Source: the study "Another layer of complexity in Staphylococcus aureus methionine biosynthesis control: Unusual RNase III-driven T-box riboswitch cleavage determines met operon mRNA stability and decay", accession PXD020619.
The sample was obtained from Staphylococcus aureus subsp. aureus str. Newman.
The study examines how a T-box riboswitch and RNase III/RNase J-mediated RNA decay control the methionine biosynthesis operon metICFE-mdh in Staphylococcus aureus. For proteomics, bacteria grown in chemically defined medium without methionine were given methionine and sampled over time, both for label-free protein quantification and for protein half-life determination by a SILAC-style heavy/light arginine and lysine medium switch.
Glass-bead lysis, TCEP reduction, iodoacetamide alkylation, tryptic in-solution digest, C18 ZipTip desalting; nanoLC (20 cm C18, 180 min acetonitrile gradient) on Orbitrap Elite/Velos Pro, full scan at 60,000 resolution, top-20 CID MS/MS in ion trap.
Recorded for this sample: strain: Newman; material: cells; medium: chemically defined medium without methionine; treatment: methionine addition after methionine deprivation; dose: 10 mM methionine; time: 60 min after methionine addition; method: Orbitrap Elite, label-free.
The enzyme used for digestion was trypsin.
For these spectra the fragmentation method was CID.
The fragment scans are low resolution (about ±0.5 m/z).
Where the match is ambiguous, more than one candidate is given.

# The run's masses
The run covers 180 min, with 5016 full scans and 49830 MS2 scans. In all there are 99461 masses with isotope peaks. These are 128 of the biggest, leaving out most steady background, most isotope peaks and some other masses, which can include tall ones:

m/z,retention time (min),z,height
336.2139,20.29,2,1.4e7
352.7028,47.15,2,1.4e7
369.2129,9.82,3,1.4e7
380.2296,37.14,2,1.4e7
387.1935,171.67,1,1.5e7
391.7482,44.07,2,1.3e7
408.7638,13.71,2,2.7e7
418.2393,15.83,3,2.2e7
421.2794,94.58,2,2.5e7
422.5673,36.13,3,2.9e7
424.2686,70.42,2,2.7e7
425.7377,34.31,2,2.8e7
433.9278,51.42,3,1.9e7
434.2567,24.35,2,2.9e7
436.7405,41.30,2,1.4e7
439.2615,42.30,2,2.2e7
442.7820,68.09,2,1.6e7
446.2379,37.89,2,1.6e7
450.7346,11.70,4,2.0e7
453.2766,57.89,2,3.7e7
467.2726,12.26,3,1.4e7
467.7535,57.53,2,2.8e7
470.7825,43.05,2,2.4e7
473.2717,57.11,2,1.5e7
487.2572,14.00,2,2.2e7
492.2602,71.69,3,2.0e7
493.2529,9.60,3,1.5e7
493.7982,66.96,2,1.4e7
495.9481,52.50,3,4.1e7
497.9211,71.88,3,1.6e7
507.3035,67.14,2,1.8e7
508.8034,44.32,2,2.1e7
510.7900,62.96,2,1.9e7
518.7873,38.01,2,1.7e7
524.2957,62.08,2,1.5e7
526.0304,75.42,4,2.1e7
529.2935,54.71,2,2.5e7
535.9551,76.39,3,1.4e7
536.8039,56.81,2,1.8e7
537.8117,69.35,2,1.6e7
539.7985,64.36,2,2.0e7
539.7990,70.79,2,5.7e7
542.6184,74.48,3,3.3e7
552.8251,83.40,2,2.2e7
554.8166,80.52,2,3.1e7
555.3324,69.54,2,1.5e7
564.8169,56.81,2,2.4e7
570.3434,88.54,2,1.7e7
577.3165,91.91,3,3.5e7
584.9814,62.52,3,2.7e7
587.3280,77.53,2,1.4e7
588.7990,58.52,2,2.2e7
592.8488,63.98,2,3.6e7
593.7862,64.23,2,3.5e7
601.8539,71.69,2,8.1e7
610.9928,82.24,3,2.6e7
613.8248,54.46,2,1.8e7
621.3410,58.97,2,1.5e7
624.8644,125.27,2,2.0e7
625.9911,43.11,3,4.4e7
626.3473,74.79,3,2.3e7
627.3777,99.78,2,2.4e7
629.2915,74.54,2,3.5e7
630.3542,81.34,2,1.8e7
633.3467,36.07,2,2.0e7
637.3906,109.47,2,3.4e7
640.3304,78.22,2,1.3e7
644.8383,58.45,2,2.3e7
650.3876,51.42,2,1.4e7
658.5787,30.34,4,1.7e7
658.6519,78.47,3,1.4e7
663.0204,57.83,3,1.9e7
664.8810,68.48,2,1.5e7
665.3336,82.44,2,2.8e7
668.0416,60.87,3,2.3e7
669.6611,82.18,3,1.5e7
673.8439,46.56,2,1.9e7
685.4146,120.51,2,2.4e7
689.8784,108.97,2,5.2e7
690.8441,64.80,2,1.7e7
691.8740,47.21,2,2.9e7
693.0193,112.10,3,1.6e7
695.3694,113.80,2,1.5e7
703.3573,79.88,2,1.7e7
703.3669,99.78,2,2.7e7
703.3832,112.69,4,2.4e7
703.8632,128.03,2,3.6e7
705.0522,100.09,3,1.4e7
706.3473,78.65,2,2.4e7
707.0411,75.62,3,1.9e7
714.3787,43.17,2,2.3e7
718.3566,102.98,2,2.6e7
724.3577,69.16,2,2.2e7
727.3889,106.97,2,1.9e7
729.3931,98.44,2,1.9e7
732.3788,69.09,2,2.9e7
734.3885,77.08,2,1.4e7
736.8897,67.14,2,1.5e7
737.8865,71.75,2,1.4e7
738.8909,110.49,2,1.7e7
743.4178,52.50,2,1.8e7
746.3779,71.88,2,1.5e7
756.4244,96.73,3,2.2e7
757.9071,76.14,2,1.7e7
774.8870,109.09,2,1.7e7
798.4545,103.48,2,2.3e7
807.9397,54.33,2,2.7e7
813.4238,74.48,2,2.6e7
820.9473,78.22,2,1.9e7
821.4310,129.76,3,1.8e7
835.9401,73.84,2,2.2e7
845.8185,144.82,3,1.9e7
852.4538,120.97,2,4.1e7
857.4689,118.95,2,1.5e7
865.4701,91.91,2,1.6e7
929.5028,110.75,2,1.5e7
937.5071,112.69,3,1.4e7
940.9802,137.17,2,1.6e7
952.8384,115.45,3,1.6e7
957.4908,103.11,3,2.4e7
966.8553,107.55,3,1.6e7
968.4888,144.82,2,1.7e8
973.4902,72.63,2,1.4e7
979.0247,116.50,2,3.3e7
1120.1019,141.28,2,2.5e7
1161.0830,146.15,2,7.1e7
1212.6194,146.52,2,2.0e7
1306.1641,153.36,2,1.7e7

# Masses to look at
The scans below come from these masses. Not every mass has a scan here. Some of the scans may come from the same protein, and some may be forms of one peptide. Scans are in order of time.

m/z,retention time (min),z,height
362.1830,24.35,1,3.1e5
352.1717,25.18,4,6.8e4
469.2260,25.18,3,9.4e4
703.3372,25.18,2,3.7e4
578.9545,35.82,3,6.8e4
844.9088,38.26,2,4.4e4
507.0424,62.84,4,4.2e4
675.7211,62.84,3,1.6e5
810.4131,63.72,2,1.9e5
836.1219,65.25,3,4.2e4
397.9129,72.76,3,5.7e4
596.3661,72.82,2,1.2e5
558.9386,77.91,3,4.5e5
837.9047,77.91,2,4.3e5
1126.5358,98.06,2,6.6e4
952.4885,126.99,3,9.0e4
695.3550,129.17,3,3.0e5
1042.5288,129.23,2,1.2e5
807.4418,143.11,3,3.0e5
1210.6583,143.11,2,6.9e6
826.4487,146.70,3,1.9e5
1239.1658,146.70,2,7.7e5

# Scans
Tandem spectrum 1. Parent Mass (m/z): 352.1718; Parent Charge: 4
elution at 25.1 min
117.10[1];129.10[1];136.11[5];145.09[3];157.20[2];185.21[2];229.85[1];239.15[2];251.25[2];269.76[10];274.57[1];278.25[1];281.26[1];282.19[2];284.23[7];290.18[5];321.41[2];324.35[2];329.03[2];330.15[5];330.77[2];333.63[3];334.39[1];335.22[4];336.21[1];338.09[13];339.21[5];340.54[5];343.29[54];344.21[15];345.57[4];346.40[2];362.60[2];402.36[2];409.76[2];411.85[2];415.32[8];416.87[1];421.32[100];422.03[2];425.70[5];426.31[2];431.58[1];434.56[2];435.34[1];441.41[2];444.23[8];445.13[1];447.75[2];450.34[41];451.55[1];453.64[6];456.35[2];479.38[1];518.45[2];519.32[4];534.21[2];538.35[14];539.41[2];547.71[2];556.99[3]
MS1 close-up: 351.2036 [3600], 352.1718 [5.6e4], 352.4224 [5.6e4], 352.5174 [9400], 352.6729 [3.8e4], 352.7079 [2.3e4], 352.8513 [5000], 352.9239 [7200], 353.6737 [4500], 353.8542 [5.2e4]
ID: GSGHGTAHYPFFK (0.99)
Protein: Uncharacterized protein (NWMN_0191, A0A0H3K6H8)
Peak annotations:
m/z 441.41: y3
m/z 538.35: y4
m/z 269.76: y4²⁺
m/z 421.32: y11³⁺
m/z 450.34: y12³⁺
m/z 145.09: b2
m/z 556.99: b11²⁺
m/z 136.11: Y immonium
m/z 539.41: y4+i

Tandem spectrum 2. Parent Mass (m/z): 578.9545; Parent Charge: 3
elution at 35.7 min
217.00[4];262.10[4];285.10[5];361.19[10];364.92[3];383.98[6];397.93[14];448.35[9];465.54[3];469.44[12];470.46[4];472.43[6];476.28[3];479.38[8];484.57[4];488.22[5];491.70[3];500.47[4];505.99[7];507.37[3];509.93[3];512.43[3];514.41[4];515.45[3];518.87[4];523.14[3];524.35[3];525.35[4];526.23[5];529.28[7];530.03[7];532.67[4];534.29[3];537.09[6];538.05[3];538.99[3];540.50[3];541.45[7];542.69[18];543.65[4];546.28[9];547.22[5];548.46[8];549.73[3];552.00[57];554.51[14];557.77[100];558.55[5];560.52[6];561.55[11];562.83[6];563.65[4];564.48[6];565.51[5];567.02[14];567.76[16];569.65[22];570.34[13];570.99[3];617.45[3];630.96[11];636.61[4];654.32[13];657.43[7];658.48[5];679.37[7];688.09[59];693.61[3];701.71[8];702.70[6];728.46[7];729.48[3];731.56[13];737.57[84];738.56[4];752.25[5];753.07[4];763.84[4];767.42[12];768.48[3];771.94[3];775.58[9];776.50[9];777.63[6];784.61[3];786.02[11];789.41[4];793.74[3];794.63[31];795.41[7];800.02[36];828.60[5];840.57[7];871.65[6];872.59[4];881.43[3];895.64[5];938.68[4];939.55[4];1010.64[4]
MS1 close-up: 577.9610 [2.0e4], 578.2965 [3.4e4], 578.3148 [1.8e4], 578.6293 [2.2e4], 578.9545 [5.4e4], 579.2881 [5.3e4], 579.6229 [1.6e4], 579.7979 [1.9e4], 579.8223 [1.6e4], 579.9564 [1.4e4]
ID: M[Oxidation]NVNIHDKIENYTK (0.99)
Protein: Pyruvate flavodoxin ferredoxin oxidoreductase, alpha subunit (porA, A0A0H3K8F3)
Peak annotations:
m/z 525.35: y4
m/z 654.32: y5
m/z 767.42: y6
m/z 895.64: y7
m/z 448.35: y7²⁺
m/z 1010.64: y8
m/z 630.96: y10²⁺
m/z 688.09: y11²⁺
m/z 737.57: y12²⁺
m/z 794.63: y13²⁺
m/z 262.10: b2
m/z 361.19: b3
m/z 570.34: b5-H2O
m/z 768.48: y6+i

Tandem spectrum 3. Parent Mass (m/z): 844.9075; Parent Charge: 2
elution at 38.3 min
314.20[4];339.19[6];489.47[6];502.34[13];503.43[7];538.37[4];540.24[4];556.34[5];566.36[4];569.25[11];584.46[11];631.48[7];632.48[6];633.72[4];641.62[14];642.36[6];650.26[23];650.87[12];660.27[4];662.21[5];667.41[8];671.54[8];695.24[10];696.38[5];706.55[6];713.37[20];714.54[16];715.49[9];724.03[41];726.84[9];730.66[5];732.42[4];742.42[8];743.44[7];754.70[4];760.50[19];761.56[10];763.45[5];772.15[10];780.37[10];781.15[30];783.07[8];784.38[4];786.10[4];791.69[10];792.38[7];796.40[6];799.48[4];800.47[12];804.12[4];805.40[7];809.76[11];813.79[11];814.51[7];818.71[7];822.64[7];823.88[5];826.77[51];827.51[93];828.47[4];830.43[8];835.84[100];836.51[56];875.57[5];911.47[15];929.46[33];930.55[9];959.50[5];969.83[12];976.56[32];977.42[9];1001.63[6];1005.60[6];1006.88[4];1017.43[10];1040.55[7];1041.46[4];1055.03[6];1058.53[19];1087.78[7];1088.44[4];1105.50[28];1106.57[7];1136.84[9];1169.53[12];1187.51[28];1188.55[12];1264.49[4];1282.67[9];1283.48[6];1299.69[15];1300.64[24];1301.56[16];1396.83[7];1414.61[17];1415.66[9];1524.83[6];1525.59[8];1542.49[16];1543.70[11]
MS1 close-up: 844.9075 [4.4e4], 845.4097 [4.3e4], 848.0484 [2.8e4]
ID: unassigned

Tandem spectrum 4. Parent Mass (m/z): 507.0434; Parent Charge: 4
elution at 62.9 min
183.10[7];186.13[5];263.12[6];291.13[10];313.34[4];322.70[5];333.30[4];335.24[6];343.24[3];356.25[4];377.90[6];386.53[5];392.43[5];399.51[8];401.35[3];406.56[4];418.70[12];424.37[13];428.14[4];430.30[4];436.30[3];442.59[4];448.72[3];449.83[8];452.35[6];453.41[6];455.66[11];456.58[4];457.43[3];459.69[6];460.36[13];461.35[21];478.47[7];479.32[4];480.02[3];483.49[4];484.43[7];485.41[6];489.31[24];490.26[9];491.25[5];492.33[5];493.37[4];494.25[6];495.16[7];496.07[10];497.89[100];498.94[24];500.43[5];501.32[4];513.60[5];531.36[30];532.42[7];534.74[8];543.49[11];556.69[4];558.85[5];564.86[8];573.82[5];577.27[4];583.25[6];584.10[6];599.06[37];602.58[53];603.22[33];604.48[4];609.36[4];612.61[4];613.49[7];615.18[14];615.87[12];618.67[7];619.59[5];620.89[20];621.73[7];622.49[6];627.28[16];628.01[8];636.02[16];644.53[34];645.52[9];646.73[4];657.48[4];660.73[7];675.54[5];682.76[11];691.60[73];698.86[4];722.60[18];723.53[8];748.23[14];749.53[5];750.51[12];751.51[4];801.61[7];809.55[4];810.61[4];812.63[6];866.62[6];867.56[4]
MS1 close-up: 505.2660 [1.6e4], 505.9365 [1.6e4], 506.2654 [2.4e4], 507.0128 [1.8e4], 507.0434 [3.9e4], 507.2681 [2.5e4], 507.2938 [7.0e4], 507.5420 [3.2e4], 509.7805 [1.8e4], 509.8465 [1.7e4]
ID: KVVVVEHNYQGQLASIIK (0.99)
Protein: Pyruvate flavodoxin ferredoxin oxidoreductase, alpha subunit (porA, A0A0H3K8F3)
Peak annotations:
m/z 460.36: y4
m/z 531.36: y5
m/z 644.53: y6
m/z 599.06: b10²⁺
m/z 418.70: b11³⁺
m/z 691.60: b12²⁺
m/z 748.23: b13²⁺
m/z 532.42: y5+i
m/z 645.52: y6+i

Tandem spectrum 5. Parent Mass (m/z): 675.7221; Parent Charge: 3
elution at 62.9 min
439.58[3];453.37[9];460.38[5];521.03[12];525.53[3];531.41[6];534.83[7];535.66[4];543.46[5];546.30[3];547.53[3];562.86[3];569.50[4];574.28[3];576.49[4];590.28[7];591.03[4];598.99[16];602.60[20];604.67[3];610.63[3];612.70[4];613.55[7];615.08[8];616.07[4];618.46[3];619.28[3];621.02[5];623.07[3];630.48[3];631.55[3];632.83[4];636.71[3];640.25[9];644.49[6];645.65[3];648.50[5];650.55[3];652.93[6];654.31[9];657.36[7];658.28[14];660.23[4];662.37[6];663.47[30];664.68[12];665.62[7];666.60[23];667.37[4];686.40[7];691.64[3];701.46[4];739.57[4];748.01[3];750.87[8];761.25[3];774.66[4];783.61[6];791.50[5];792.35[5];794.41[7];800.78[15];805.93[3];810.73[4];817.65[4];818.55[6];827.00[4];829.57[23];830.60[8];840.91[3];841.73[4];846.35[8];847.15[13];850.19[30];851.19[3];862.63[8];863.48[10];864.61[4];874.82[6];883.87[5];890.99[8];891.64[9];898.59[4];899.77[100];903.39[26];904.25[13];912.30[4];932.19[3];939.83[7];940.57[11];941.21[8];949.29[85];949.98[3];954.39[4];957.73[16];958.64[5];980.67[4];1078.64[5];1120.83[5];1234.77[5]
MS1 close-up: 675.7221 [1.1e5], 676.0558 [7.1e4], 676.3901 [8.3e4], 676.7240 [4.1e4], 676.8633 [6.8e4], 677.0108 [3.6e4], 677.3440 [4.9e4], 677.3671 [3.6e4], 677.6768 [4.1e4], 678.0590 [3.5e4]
The same neutral mass as scan 4, in a different charge state and at about the same time. Recurring here: that scan's b10²⁺, y4, y5 and y6.
ID: KVVVVEHNYQGQLASIIK (0.99)
Protein: Pyruvate flavodoxin ferredoxin oxidoreductase, alpha subunit (porA, A0A0H3K8F3)
Peak annotations:
m/z 460.38: y4
m/z 531.41: y5
m/z 644.49: y6
m/z 829.57: y8
m/z 957.73: y9
m/z 1234.77: y11
m/z 800.78: y14²⁺
m/z 850.19: y15²⁺
m/z 899.77: y16²⁺
m/z 949.29: y17²⁺
m/z 525.53: b5
m/z 654.31: b6
m/z 453.37: b8²⁺
m/z 598.99: b10²⁺
m/z 645.65: y6+i
m/z 830.60: y8+i
m/z 958.64: y9+i

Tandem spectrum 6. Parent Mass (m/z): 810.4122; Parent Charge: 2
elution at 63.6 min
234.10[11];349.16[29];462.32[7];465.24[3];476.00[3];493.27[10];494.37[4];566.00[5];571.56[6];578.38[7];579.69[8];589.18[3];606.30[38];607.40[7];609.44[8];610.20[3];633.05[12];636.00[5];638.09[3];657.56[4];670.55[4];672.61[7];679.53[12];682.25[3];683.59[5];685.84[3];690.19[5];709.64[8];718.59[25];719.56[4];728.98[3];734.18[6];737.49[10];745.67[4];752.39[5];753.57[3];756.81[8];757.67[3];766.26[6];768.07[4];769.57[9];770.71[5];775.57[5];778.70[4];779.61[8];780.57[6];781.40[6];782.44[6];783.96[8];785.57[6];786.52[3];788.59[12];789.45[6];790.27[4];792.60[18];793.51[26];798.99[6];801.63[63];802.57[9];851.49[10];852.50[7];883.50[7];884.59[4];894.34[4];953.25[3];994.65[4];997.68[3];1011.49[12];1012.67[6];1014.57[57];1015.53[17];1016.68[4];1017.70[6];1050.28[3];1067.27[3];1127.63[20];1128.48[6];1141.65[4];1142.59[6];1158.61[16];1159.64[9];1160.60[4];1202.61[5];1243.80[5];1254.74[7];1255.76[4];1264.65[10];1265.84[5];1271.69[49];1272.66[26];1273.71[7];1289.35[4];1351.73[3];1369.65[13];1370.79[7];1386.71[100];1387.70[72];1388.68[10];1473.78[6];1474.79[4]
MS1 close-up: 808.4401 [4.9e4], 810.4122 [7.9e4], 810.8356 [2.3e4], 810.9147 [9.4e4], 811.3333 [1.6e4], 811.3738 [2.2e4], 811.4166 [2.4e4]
ID: no confident match

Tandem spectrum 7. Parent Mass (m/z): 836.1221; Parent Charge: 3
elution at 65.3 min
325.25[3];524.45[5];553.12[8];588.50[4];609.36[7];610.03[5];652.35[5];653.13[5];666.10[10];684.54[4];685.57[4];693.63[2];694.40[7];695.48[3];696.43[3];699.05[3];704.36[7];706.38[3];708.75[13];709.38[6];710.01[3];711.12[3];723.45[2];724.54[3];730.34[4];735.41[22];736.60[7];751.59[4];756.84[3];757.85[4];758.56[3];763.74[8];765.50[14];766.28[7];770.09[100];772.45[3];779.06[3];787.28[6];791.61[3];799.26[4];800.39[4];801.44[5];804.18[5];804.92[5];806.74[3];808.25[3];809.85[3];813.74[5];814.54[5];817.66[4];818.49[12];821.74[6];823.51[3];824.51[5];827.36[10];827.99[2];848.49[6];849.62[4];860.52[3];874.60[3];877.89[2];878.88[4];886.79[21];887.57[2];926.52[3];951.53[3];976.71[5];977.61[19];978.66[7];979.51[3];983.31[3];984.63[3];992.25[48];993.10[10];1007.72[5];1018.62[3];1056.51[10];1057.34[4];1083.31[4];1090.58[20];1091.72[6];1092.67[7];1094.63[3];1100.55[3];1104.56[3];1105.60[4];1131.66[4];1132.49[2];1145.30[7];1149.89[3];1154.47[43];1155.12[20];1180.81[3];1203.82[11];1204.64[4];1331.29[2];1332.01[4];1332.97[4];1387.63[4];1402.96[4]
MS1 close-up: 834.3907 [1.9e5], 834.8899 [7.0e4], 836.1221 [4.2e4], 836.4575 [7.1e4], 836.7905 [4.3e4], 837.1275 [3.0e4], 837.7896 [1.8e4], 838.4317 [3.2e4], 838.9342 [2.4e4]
ID: AKPVKPEGC[Carbamidomethyl]HAQLIELPFTATAK (0.99)
Protein: Pyruvate flavodoxin ferredoxin oxidoreductase, alpha subunit (porA, A0A0H3K8F3)
Peak annotations:
m/z 735.41: y7
m/z 848.49: y8
m/z 977.61: y9
m/z 1090.58: y10
m/z 1203.82: y11
m/z 1402.96: y13
m/z 992.25: y18²⁺
m/z 1056.51: y19²⁺
m/z 1154.47: y21²⁺
m/z 770.09: y21³⁺
m/z 524.45: b5
m/z 1104.56: b10
m/z 553.12: b10²⁺
m/z 708.75: b13²⁺
m/z 765.50: b14²⁺
m/z 886.79: b16²⁺
m/z 736.60: y7+i
m/z 849.62: y8+i
m/z 978.66: y9+i
m/z 1091.72: y10+i
m/z 1204.64: y11+i

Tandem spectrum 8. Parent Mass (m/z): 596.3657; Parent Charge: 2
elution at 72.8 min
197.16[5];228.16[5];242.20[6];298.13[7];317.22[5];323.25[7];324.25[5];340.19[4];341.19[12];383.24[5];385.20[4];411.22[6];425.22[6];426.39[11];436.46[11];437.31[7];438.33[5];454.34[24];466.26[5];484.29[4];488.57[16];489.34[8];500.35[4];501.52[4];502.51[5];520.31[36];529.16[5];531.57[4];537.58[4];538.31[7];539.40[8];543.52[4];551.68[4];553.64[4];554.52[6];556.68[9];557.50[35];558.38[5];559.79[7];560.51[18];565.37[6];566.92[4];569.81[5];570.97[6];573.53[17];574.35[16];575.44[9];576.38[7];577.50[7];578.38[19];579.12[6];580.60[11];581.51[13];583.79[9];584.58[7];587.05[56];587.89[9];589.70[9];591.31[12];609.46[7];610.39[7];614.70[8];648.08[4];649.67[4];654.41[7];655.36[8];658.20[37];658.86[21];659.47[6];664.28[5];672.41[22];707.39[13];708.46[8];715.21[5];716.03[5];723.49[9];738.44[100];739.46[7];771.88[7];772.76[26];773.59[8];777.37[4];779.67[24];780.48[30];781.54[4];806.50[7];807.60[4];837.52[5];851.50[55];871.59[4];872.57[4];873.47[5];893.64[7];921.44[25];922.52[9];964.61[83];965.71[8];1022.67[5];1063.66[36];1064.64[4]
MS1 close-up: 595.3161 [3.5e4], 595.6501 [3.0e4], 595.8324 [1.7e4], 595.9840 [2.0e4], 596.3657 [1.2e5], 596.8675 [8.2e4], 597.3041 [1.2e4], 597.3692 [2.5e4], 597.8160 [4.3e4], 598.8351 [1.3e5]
ID: KVILFAPTFR (0.99)
Protein: Uncharacterized protein (NWMN_0191, A0A0H3K6H8)
Peak annotations:
m/z 520.31: y4
m/z 591.31: y5
m/z 738.44: y6
m/z 851.50: y7
m/z 964.61: y8
m/z 1063.66: y9
m/z 228.16: b2
m/z 341.19: b3
m/z 454.34: b4
m/z 672.41: b6
m/z 323.25: b3-H2O
m/z 654.41: b6-H2O
m/z 655.36: b6-NH3
m/z 426.39: a4 or y7²⁺
m/z 587.05: prec-H2O²⁺
m/z 739.46: y6+i
m/z 965.71: y8+i
m/z 1064.64: y9+i

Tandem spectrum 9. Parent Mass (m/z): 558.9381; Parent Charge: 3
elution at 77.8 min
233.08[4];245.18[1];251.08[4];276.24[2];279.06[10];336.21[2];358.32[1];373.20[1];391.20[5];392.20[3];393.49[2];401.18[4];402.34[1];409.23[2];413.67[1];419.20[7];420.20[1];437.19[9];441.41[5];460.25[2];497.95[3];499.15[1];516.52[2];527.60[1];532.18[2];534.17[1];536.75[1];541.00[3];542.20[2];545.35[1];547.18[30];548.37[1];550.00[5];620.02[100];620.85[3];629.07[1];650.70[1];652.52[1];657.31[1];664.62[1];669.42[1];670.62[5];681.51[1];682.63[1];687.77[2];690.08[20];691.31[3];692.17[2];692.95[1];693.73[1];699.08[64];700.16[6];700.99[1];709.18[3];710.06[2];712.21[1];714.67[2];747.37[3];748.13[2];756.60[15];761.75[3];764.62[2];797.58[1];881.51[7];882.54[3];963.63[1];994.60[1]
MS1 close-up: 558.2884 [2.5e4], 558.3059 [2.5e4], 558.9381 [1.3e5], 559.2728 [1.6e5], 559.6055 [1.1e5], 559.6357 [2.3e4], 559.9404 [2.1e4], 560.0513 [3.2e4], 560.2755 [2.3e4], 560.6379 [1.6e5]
ID: YDGTPFLPHEIEEK (0.99)
Protein: Pyruvate flavodoxin ferredoxin oxidoreductase, alpha subunit (porA, A0A0H3K8F3)
Peak annotations:
m/z 276.24: y2
m/z 881.51: y7
m/z 497.95: y8²⁺
m/z 620.02: y10²⁺
m/z 670.62: y11²⁺
m/z 699.08: y12²⁺
m/z 756.60: y13²⁺
m/z 279.06: b2
m/z 437.19: b4
m/z 690.08: y12-H2O²⁺
m/z 419.20: b4-H2O
m/z 251.08: a2
m/z 420.20: b4-H2O+i
m/z 882.54: y7+i

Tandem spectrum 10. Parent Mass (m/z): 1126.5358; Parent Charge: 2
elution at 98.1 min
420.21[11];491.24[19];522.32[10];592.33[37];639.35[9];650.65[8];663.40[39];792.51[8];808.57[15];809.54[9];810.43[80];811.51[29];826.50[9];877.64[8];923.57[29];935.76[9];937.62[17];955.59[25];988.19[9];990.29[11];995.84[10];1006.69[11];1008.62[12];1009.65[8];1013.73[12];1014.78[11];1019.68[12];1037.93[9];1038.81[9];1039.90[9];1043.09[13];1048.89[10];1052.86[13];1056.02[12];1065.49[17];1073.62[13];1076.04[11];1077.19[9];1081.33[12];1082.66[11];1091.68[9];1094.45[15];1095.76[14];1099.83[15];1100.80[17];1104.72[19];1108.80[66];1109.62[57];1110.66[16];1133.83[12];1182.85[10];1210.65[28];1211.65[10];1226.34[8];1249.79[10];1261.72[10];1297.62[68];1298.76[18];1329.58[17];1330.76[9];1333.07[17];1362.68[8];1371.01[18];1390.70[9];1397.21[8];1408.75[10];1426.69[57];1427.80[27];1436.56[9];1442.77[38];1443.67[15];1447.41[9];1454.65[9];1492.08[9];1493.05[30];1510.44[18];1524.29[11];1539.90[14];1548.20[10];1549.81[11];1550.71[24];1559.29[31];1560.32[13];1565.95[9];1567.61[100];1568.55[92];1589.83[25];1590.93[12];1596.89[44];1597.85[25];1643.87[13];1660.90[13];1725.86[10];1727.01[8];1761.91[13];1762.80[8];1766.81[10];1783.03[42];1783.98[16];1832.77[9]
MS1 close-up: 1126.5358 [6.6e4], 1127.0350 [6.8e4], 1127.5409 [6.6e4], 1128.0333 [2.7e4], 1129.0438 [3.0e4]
ID: VGGQQGEGIESTGEIFATAMNR (0.99)
Protein: Pyruvate flavodoxin ferredoxin oxidoreductase, alpha subunit (porA, A0A0H3K8F3)
Peak annotations:
m/z 420.21: y3
m/z 491.24: y4
m/z 592.33: y5
m/z 663.40: y6
m/z 810.43: y7
m/z 923.57: y8
m/z 1109.62: y10
m/z 1210.65: y11
m/z 1297.62: y12
m/z 1426.69: y13
m/z 1539.90: y14
m/z 1596.89: y15
m/z 1725.86: y16
m/z 1783.03: y17
m/z 826.50: b9
m/z 955.59: b10
m/z 1329.58: b14
m/z 1442.77: b15
m/z 1589.83: b16
m/z 1660.90: b17
m/z 1761.91: b18
m/z 792.51: y7-H2O
m/z 1408.75: y13-H2O
m/z 639.35: b7-NH3
m/z 1643.87: b17-NH3
m/z 811.51: y7+i
m/z 1110.66: y10+i
m/z 1211.65: y11+i
m/z 1298.76: y12+i
m/z 1330.76: b14+i
m/z 1427.80: y13+i
m/z 1443.67: b15+i
m/z 1590.93: b16+i
m/z 1597.85: y15+i
m/z 1727.01: y16+i
m/z 1762.80: b18+i
m/z 1783.98: y17+i

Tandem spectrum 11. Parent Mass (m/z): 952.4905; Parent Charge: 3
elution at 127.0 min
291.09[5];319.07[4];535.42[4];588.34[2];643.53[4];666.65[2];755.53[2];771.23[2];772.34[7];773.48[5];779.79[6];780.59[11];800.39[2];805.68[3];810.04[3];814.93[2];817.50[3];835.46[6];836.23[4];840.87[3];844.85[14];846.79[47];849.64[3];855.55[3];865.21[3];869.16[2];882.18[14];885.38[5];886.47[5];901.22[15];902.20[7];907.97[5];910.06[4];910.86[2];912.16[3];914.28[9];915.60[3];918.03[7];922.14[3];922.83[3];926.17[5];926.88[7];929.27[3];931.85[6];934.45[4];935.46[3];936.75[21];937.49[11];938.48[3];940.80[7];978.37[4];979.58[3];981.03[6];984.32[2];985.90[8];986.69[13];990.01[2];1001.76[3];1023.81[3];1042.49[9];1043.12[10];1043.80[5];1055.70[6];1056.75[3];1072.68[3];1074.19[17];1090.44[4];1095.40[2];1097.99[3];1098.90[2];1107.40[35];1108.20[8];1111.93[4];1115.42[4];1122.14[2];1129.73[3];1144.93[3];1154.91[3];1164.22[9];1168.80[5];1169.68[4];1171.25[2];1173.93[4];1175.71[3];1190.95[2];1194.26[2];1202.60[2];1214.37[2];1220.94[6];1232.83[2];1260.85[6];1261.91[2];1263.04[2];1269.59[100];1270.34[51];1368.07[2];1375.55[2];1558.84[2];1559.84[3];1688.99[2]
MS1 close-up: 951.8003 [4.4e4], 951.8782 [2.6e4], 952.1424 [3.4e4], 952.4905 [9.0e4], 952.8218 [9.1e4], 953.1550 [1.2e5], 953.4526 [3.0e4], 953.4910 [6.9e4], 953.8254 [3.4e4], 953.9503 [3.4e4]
ID: [Delta:H(2)C(2)]-EYPNIEIVAIEPEASPVLSGGEPGPHK (0.90)
Protein: Cysteine synthase (cysK, P63870)
Peak annotations:
m/z 535.42: y5
m/z 978.37: y10
m/z 1558.84: y16
m/z 844.85: y17²⁺
m/z 901.22: y18²⁺
m/z 936.75: y19²⁺
m/z 985.90: y20²⁺
m/z 1042.49: y21²⁺
m/z 1107.40: y22²⁺
m/z 1269.59: y25²⁺
m/z 846.79: y25³⁺
m/z 319.07: b2
m/z 772.34: b6
m/z 885.38: b7
m/z 291.09: a2

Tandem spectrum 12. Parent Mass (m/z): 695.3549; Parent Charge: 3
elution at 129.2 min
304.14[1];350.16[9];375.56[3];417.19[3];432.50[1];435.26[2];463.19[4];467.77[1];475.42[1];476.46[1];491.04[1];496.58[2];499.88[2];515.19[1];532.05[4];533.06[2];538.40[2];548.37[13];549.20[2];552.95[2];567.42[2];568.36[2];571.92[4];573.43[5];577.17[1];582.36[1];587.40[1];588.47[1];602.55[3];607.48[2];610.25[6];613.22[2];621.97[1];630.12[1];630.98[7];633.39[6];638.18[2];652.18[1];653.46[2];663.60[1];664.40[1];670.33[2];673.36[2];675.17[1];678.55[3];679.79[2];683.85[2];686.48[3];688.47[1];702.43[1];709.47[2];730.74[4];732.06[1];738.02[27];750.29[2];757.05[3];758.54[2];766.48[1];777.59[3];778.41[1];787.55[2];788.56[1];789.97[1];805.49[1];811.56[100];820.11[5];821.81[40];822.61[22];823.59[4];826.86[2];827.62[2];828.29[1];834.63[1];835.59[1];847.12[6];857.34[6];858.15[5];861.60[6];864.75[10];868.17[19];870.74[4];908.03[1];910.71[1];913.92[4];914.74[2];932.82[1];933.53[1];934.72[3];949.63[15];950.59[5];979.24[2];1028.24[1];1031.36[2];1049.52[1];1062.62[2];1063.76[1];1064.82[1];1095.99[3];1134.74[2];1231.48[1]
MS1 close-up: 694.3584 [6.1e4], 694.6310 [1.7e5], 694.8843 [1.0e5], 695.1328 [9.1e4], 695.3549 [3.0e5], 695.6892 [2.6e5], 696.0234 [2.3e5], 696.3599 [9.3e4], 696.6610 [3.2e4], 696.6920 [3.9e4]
ID: ADYIFVDDFHPLIYTVR (0.99)
Protein: Uncharacterized protein (NWMN_0191, A0A0H3K6H8)
Peak annotations:
m/z 538.40: y4
m/z 861.60: y7
m/z 630.98: y10²⁺
m/z 738.02: y12²⁺
m/z 811.56: y13²⁺
m/z 868.17: y14²⁺
m/z 949.63: y15²⁺
m/z 350.16: b3
m/z 463.19: b4
m/z 610.25: b5
m/z 709.47: b6

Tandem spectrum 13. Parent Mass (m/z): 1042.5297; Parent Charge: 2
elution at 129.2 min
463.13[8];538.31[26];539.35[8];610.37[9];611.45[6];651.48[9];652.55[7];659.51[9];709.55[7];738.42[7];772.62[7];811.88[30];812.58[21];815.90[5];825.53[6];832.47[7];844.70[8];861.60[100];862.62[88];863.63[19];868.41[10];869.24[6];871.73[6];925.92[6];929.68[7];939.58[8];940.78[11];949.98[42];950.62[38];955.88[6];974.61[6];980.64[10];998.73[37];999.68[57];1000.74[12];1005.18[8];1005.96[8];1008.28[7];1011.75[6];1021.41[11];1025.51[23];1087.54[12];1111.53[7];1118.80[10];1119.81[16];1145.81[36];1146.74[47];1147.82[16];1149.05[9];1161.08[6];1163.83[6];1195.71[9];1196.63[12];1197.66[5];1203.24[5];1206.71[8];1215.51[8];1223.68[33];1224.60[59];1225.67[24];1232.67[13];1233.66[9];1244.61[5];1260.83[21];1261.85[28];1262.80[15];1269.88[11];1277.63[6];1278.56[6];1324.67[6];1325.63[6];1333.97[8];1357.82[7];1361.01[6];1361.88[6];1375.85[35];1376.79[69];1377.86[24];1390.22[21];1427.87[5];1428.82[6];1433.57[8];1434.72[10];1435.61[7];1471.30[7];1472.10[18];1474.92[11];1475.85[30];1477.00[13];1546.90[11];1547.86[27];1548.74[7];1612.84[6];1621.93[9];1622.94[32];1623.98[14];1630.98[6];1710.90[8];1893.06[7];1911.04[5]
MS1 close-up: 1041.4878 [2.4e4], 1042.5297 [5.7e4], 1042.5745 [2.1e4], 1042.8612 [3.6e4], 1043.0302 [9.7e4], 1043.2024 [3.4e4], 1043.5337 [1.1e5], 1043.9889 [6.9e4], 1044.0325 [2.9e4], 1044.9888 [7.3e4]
The same neutral mass as scan 12, in a different charge state and at about the same time. The peaks in common include that scan's b5, b6, y4, y7, y13²⁺, y14²⁺ and y15²⁺.
ID: ADYIFVDDFHPLIYTVR (0.99)
Protein: Uncharacterized protein (NWMN_0191, A0A0H3K6H8)
Peak annotations:
m/z 538.31: y4
m/z 651.48: y5
m/z 861.60: y7
m/z 998.73: y8
m/z 1145.81: y9
m/z 1260.83: y10
m/z 1375.85: y11
m/z 1474.92: y12
m/z 1621.93: y13
m/z 811.88: y13²⁺
m/z 868.41: y14²⁺
m/z 949.98: y15²⁺
m/z 610.37: b5
m/z 709.55: b6
m/z 939.58: b8
m/z 1223.68: b10
m/z 1546.90: b13
m/z 844.70: y7-NH3
m/z 980.64: y8-H2O
m/z 1357.82: y11-H2O
m/z 940.78: y15-H2O²⁺
m/z 1893.06: b16-NH3
m/z 1195.71: a10
m/z 539.35: y4+i

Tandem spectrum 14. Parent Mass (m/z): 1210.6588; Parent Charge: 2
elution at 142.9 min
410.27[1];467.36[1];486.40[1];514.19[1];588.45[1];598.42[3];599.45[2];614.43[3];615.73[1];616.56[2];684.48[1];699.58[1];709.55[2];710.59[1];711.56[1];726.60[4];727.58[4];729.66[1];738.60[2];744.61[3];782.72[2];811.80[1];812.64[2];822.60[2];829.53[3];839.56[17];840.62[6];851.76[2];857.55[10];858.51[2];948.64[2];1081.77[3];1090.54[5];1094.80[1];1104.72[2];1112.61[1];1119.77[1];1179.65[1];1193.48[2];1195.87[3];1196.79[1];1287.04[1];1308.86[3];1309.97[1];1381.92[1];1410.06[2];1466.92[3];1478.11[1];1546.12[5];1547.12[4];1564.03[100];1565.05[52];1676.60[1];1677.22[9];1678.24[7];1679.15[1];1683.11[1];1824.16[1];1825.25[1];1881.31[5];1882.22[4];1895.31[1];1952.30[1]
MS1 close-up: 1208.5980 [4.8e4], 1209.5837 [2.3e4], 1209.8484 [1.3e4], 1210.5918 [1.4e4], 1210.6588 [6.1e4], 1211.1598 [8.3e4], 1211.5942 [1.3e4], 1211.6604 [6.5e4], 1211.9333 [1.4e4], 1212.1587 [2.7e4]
ID: LQGLGAGFIPGTLNTEIYDSIIK (0.99)
Protein: Cysteine synthase (cysK, P63870)
Peak annotations:
m/z 738.60: y6
m/z 1081.77: y9
m/z 1195.87: y10
m/z 1308.86: y11
m/z 1466.92: y13
m/z 1564.03: y14
m/z 782.72: y14²⁺
m/z 1677.22: y15
m/z 1881.31: y17
m/z 1090.54: y21²⁺
m/z 744.61: b8
m/z 857.55: b9
m/z 1683.11: b17
m/z 1546.12: y14-H2O
m/z 726.60: b8-H2O
m/z 727.58: b8-NH3
m/z 1094.80: b12-H2O
m/z 858.51: b9+i
m/z 1196.79: y10+i
m/z 1309.97: y11+i
m/z 1547.12: y14-H2O+i
m/z 1565.05: y14+i
m/z 1678.24: y15+i
m/z 1882.22: y17+i

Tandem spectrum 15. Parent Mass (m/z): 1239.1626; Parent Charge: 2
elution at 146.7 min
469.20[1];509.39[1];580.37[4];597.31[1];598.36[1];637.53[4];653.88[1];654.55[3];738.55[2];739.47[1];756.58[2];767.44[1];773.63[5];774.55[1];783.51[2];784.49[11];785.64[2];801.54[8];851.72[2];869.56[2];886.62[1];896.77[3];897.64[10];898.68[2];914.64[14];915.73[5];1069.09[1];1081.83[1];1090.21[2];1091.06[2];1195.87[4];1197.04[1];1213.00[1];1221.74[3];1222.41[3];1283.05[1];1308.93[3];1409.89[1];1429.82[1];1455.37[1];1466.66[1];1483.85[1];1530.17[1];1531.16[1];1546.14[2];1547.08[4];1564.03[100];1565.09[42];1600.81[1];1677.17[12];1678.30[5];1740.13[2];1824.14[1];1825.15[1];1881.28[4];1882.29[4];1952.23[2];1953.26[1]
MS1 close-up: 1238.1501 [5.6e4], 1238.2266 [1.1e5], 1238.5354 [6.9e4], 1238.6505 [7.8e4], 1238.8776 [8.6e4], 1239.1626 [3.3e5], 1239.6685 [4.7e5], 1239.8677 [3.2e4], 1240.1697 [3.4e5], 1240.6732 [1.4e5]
ID: [Carbamidomethyl]-LQGLGAGFIPGTLNTEIYDSIIK (0.40) or another sequence or form (0.60)
Protein: Cysteine synthase (cysK, P63870), if the peptide is right
Peak annotations:
m/z 738.55: y6
m/z 851.72: y7
m/z 1195.87: y10
m/z 1308.93: y11
m/z 1564.03: y14
m/z 1677.17: y15
m/z 1881.28: y17
m/z 1090.21: y21²⁺
m/z 654.55: b7
m/z 801.54: b8
m/z 914.64: b9
m/z 1740.13: b17
m/z 1546.14: y14-H2O
m/z 1547.08: y14-NH3
m/z 580.37: b6-NH3
m/z 637.53: b7-NH3
m/z 784.49: b8-NH3
m/z 896.77: b9-H2O
m/z 897.64: b9-NH3
m/z 773.63: a8
m/z 739.47: y6+i
m/z 785.64: b8-NH3+i
m/z 898.68: b9-NH3+i
m/z 915.73: b9+i
m/z 1197.04: y10+i
m/z 1565.09: y14+i
m/z 1678.30: y15+i
m/z 1882.29: y17+i

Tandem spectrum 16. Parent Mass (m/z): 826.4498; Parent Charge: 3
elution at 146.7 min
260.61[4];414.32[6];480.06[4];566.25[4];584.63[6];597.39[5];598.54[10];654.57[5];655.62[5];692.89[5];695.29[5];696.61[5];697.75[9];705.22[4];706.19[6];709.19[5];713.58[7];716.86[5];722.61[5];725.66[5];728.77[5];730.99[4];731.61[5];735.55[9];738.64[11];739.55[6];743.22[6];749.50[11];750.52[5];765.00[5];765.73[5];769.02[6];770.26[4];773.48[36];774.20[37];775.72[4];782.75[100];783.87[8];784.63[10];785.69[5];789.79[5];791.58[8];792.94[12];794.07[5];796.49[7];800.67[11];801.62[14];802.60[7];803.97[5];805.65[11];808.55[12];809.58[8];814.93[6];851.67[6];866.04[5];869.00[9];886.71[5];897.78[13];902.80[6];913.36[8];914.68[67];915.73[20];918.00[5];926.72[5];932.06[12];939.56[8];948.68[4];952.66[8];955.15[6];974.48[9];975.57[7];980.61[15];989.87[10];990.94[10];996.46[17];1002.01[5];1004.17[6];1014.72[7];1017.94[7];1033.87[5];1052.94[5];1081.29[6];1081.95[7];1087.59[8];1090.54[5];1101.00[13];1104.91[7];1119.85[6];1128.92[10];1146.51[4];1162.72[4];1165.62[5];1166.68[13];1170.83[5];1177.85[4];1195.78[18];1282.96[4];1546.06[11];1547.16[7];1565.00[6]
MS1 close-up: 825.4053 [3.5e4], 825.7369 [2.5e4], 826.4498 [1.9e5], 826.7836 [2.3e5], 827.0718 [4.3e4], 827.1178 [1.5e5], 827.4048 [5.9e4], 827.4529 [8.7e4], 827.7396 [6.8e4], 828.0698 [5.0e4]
Relative to scan 14, this peptide measures about 57.02 Da heavier. Shared peaks include that scan's y6, y10 and y14²⁺. Moved by the same mass: scan 14's b8 to 801.62, b9 to 914.68.
ID: [Carbamidomethyl]-LQGLGAGFIPGTLNTEIYDSIIK (0.70) or another sequence or form (0.30)
Protein: Cysteine synthase (cysK, P63870), if the peptide is right
Peak annotations:
m/z 738.64: y6
m/z 851.67: y7
m/z 980.61: y8
m/z 1195.78: y10
m/z 598.54: y10²⁺
m/z 782.75: y14²⁺
m/z 597.39: b6
m/z 654.57: b7
m/z 801.62: b8
m/z 914.68: b9
m/z 1282.96: b13
m/z 749.50: b15²⁺
m/z 932.06: y17-H2O²⁺
m/z 784.63: b8-NH3
m/z 1101.00: b21-H2O²⁺
m/z 773.48: y14-H2O²⁺ or a8
m/z 739.55: y6+i
m/z 785.69: b8-NH3+i
m/z 802.60: b8+i
m/z 915.73: b9+i

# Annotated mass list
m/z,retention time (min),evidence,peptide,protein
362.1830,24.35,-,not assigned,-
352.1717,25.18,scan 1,GSGHGTAHYPFFK,Uncharacterized protein (A0A0H3K6H8)
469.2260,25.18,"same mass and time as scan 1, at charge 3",GSGHGTAHYPFFK,Uncharacterized protein (A0A0H3K6H8)
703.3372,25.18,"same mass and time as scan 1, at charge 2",GSGHGTAHYPFFK,Uncharacterized protein (A0A0H3K6H8)
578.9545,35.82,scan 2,M[Oxidation]NVNIHDKIENYTK,porA
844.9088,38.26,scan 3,not assigned,-
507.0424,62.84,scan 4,KVVVVEHNYQGQLASIIK,porA
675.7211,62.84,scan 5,KVVVVEHNYQGQLASIIK,porA
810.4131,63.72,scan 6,not assigned,-
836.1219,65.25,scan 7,AKPVKPEGC[Carbamidomethyl]HAQLIELPFTATAK,porA
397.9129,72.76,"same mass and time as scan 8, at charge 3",KVILFAPTFR,Uncharacterized protein (A0A0H3K6H8)
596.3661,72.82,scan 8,KVILFAPTFR,Uncharacterized protein (A0A0H3K6H8)
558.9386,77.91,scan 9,YDGTPFLPHEIEEK,porA
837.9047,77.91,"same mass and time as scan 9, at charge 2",YDGTPFLPHEIEEK,porA
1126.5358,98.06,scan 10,VGGQQGEGIESTGEIFATAMNR,porA
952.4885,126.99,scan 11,[Delta:H(2)C(2)]-EYPNIEIVAIEPEASPVLSGGEPGPHK,cysK
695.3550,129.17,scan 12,ADYIFVDDFHPLIYTVR,Uncharacterized protein (A0A0H3K6H8)
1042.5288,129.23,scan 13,ADYIFVDDFHPLIYTVR,Uncharacterized protein (A0A0H3K6H8)
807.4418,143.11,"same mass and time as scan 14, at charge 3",LQGLGAGFIPGTLNTEIYDSIIK,cysK
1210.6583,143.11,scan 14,LQGLGAGFIPGTLNTEIYDSIIK,cysK
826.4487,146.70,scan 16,[Carbamidomethyl]-LQGLGAGFIPGTLNTEIYDSIIK (uncertain),"cysK, if the peptide is right"
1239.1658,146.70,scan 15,[Carbamidomethyl]-LQGLGAGFIPGTLNTEIYDSIIK (only a guess),"cysK, if the peptide is right"

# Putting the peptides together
- Scans 1, 8, 12 and 13: 3 peptides of Uncharacterized protein (NWMN_0191, A0A0H3K6H8). These scans cover residues 272-288 and 389-411 of its 562 residues.
- Scans 2, 4, 5, 7, 9 and 10: 5 peptides of Pyruvate flavodoxin ferredoxin oxidoreductase, alpha subunit (porA, A0A0H3K8F3). These scans cover residues 9-30, 98-120 and 529-574 of its 586 residues.
- Scans 11 and 14: 2 peptides of Cysteine synthase (cysK, P63870). These scans cover residues 195-244 of its 310 residues. Scans 15 and 16 may belong here too.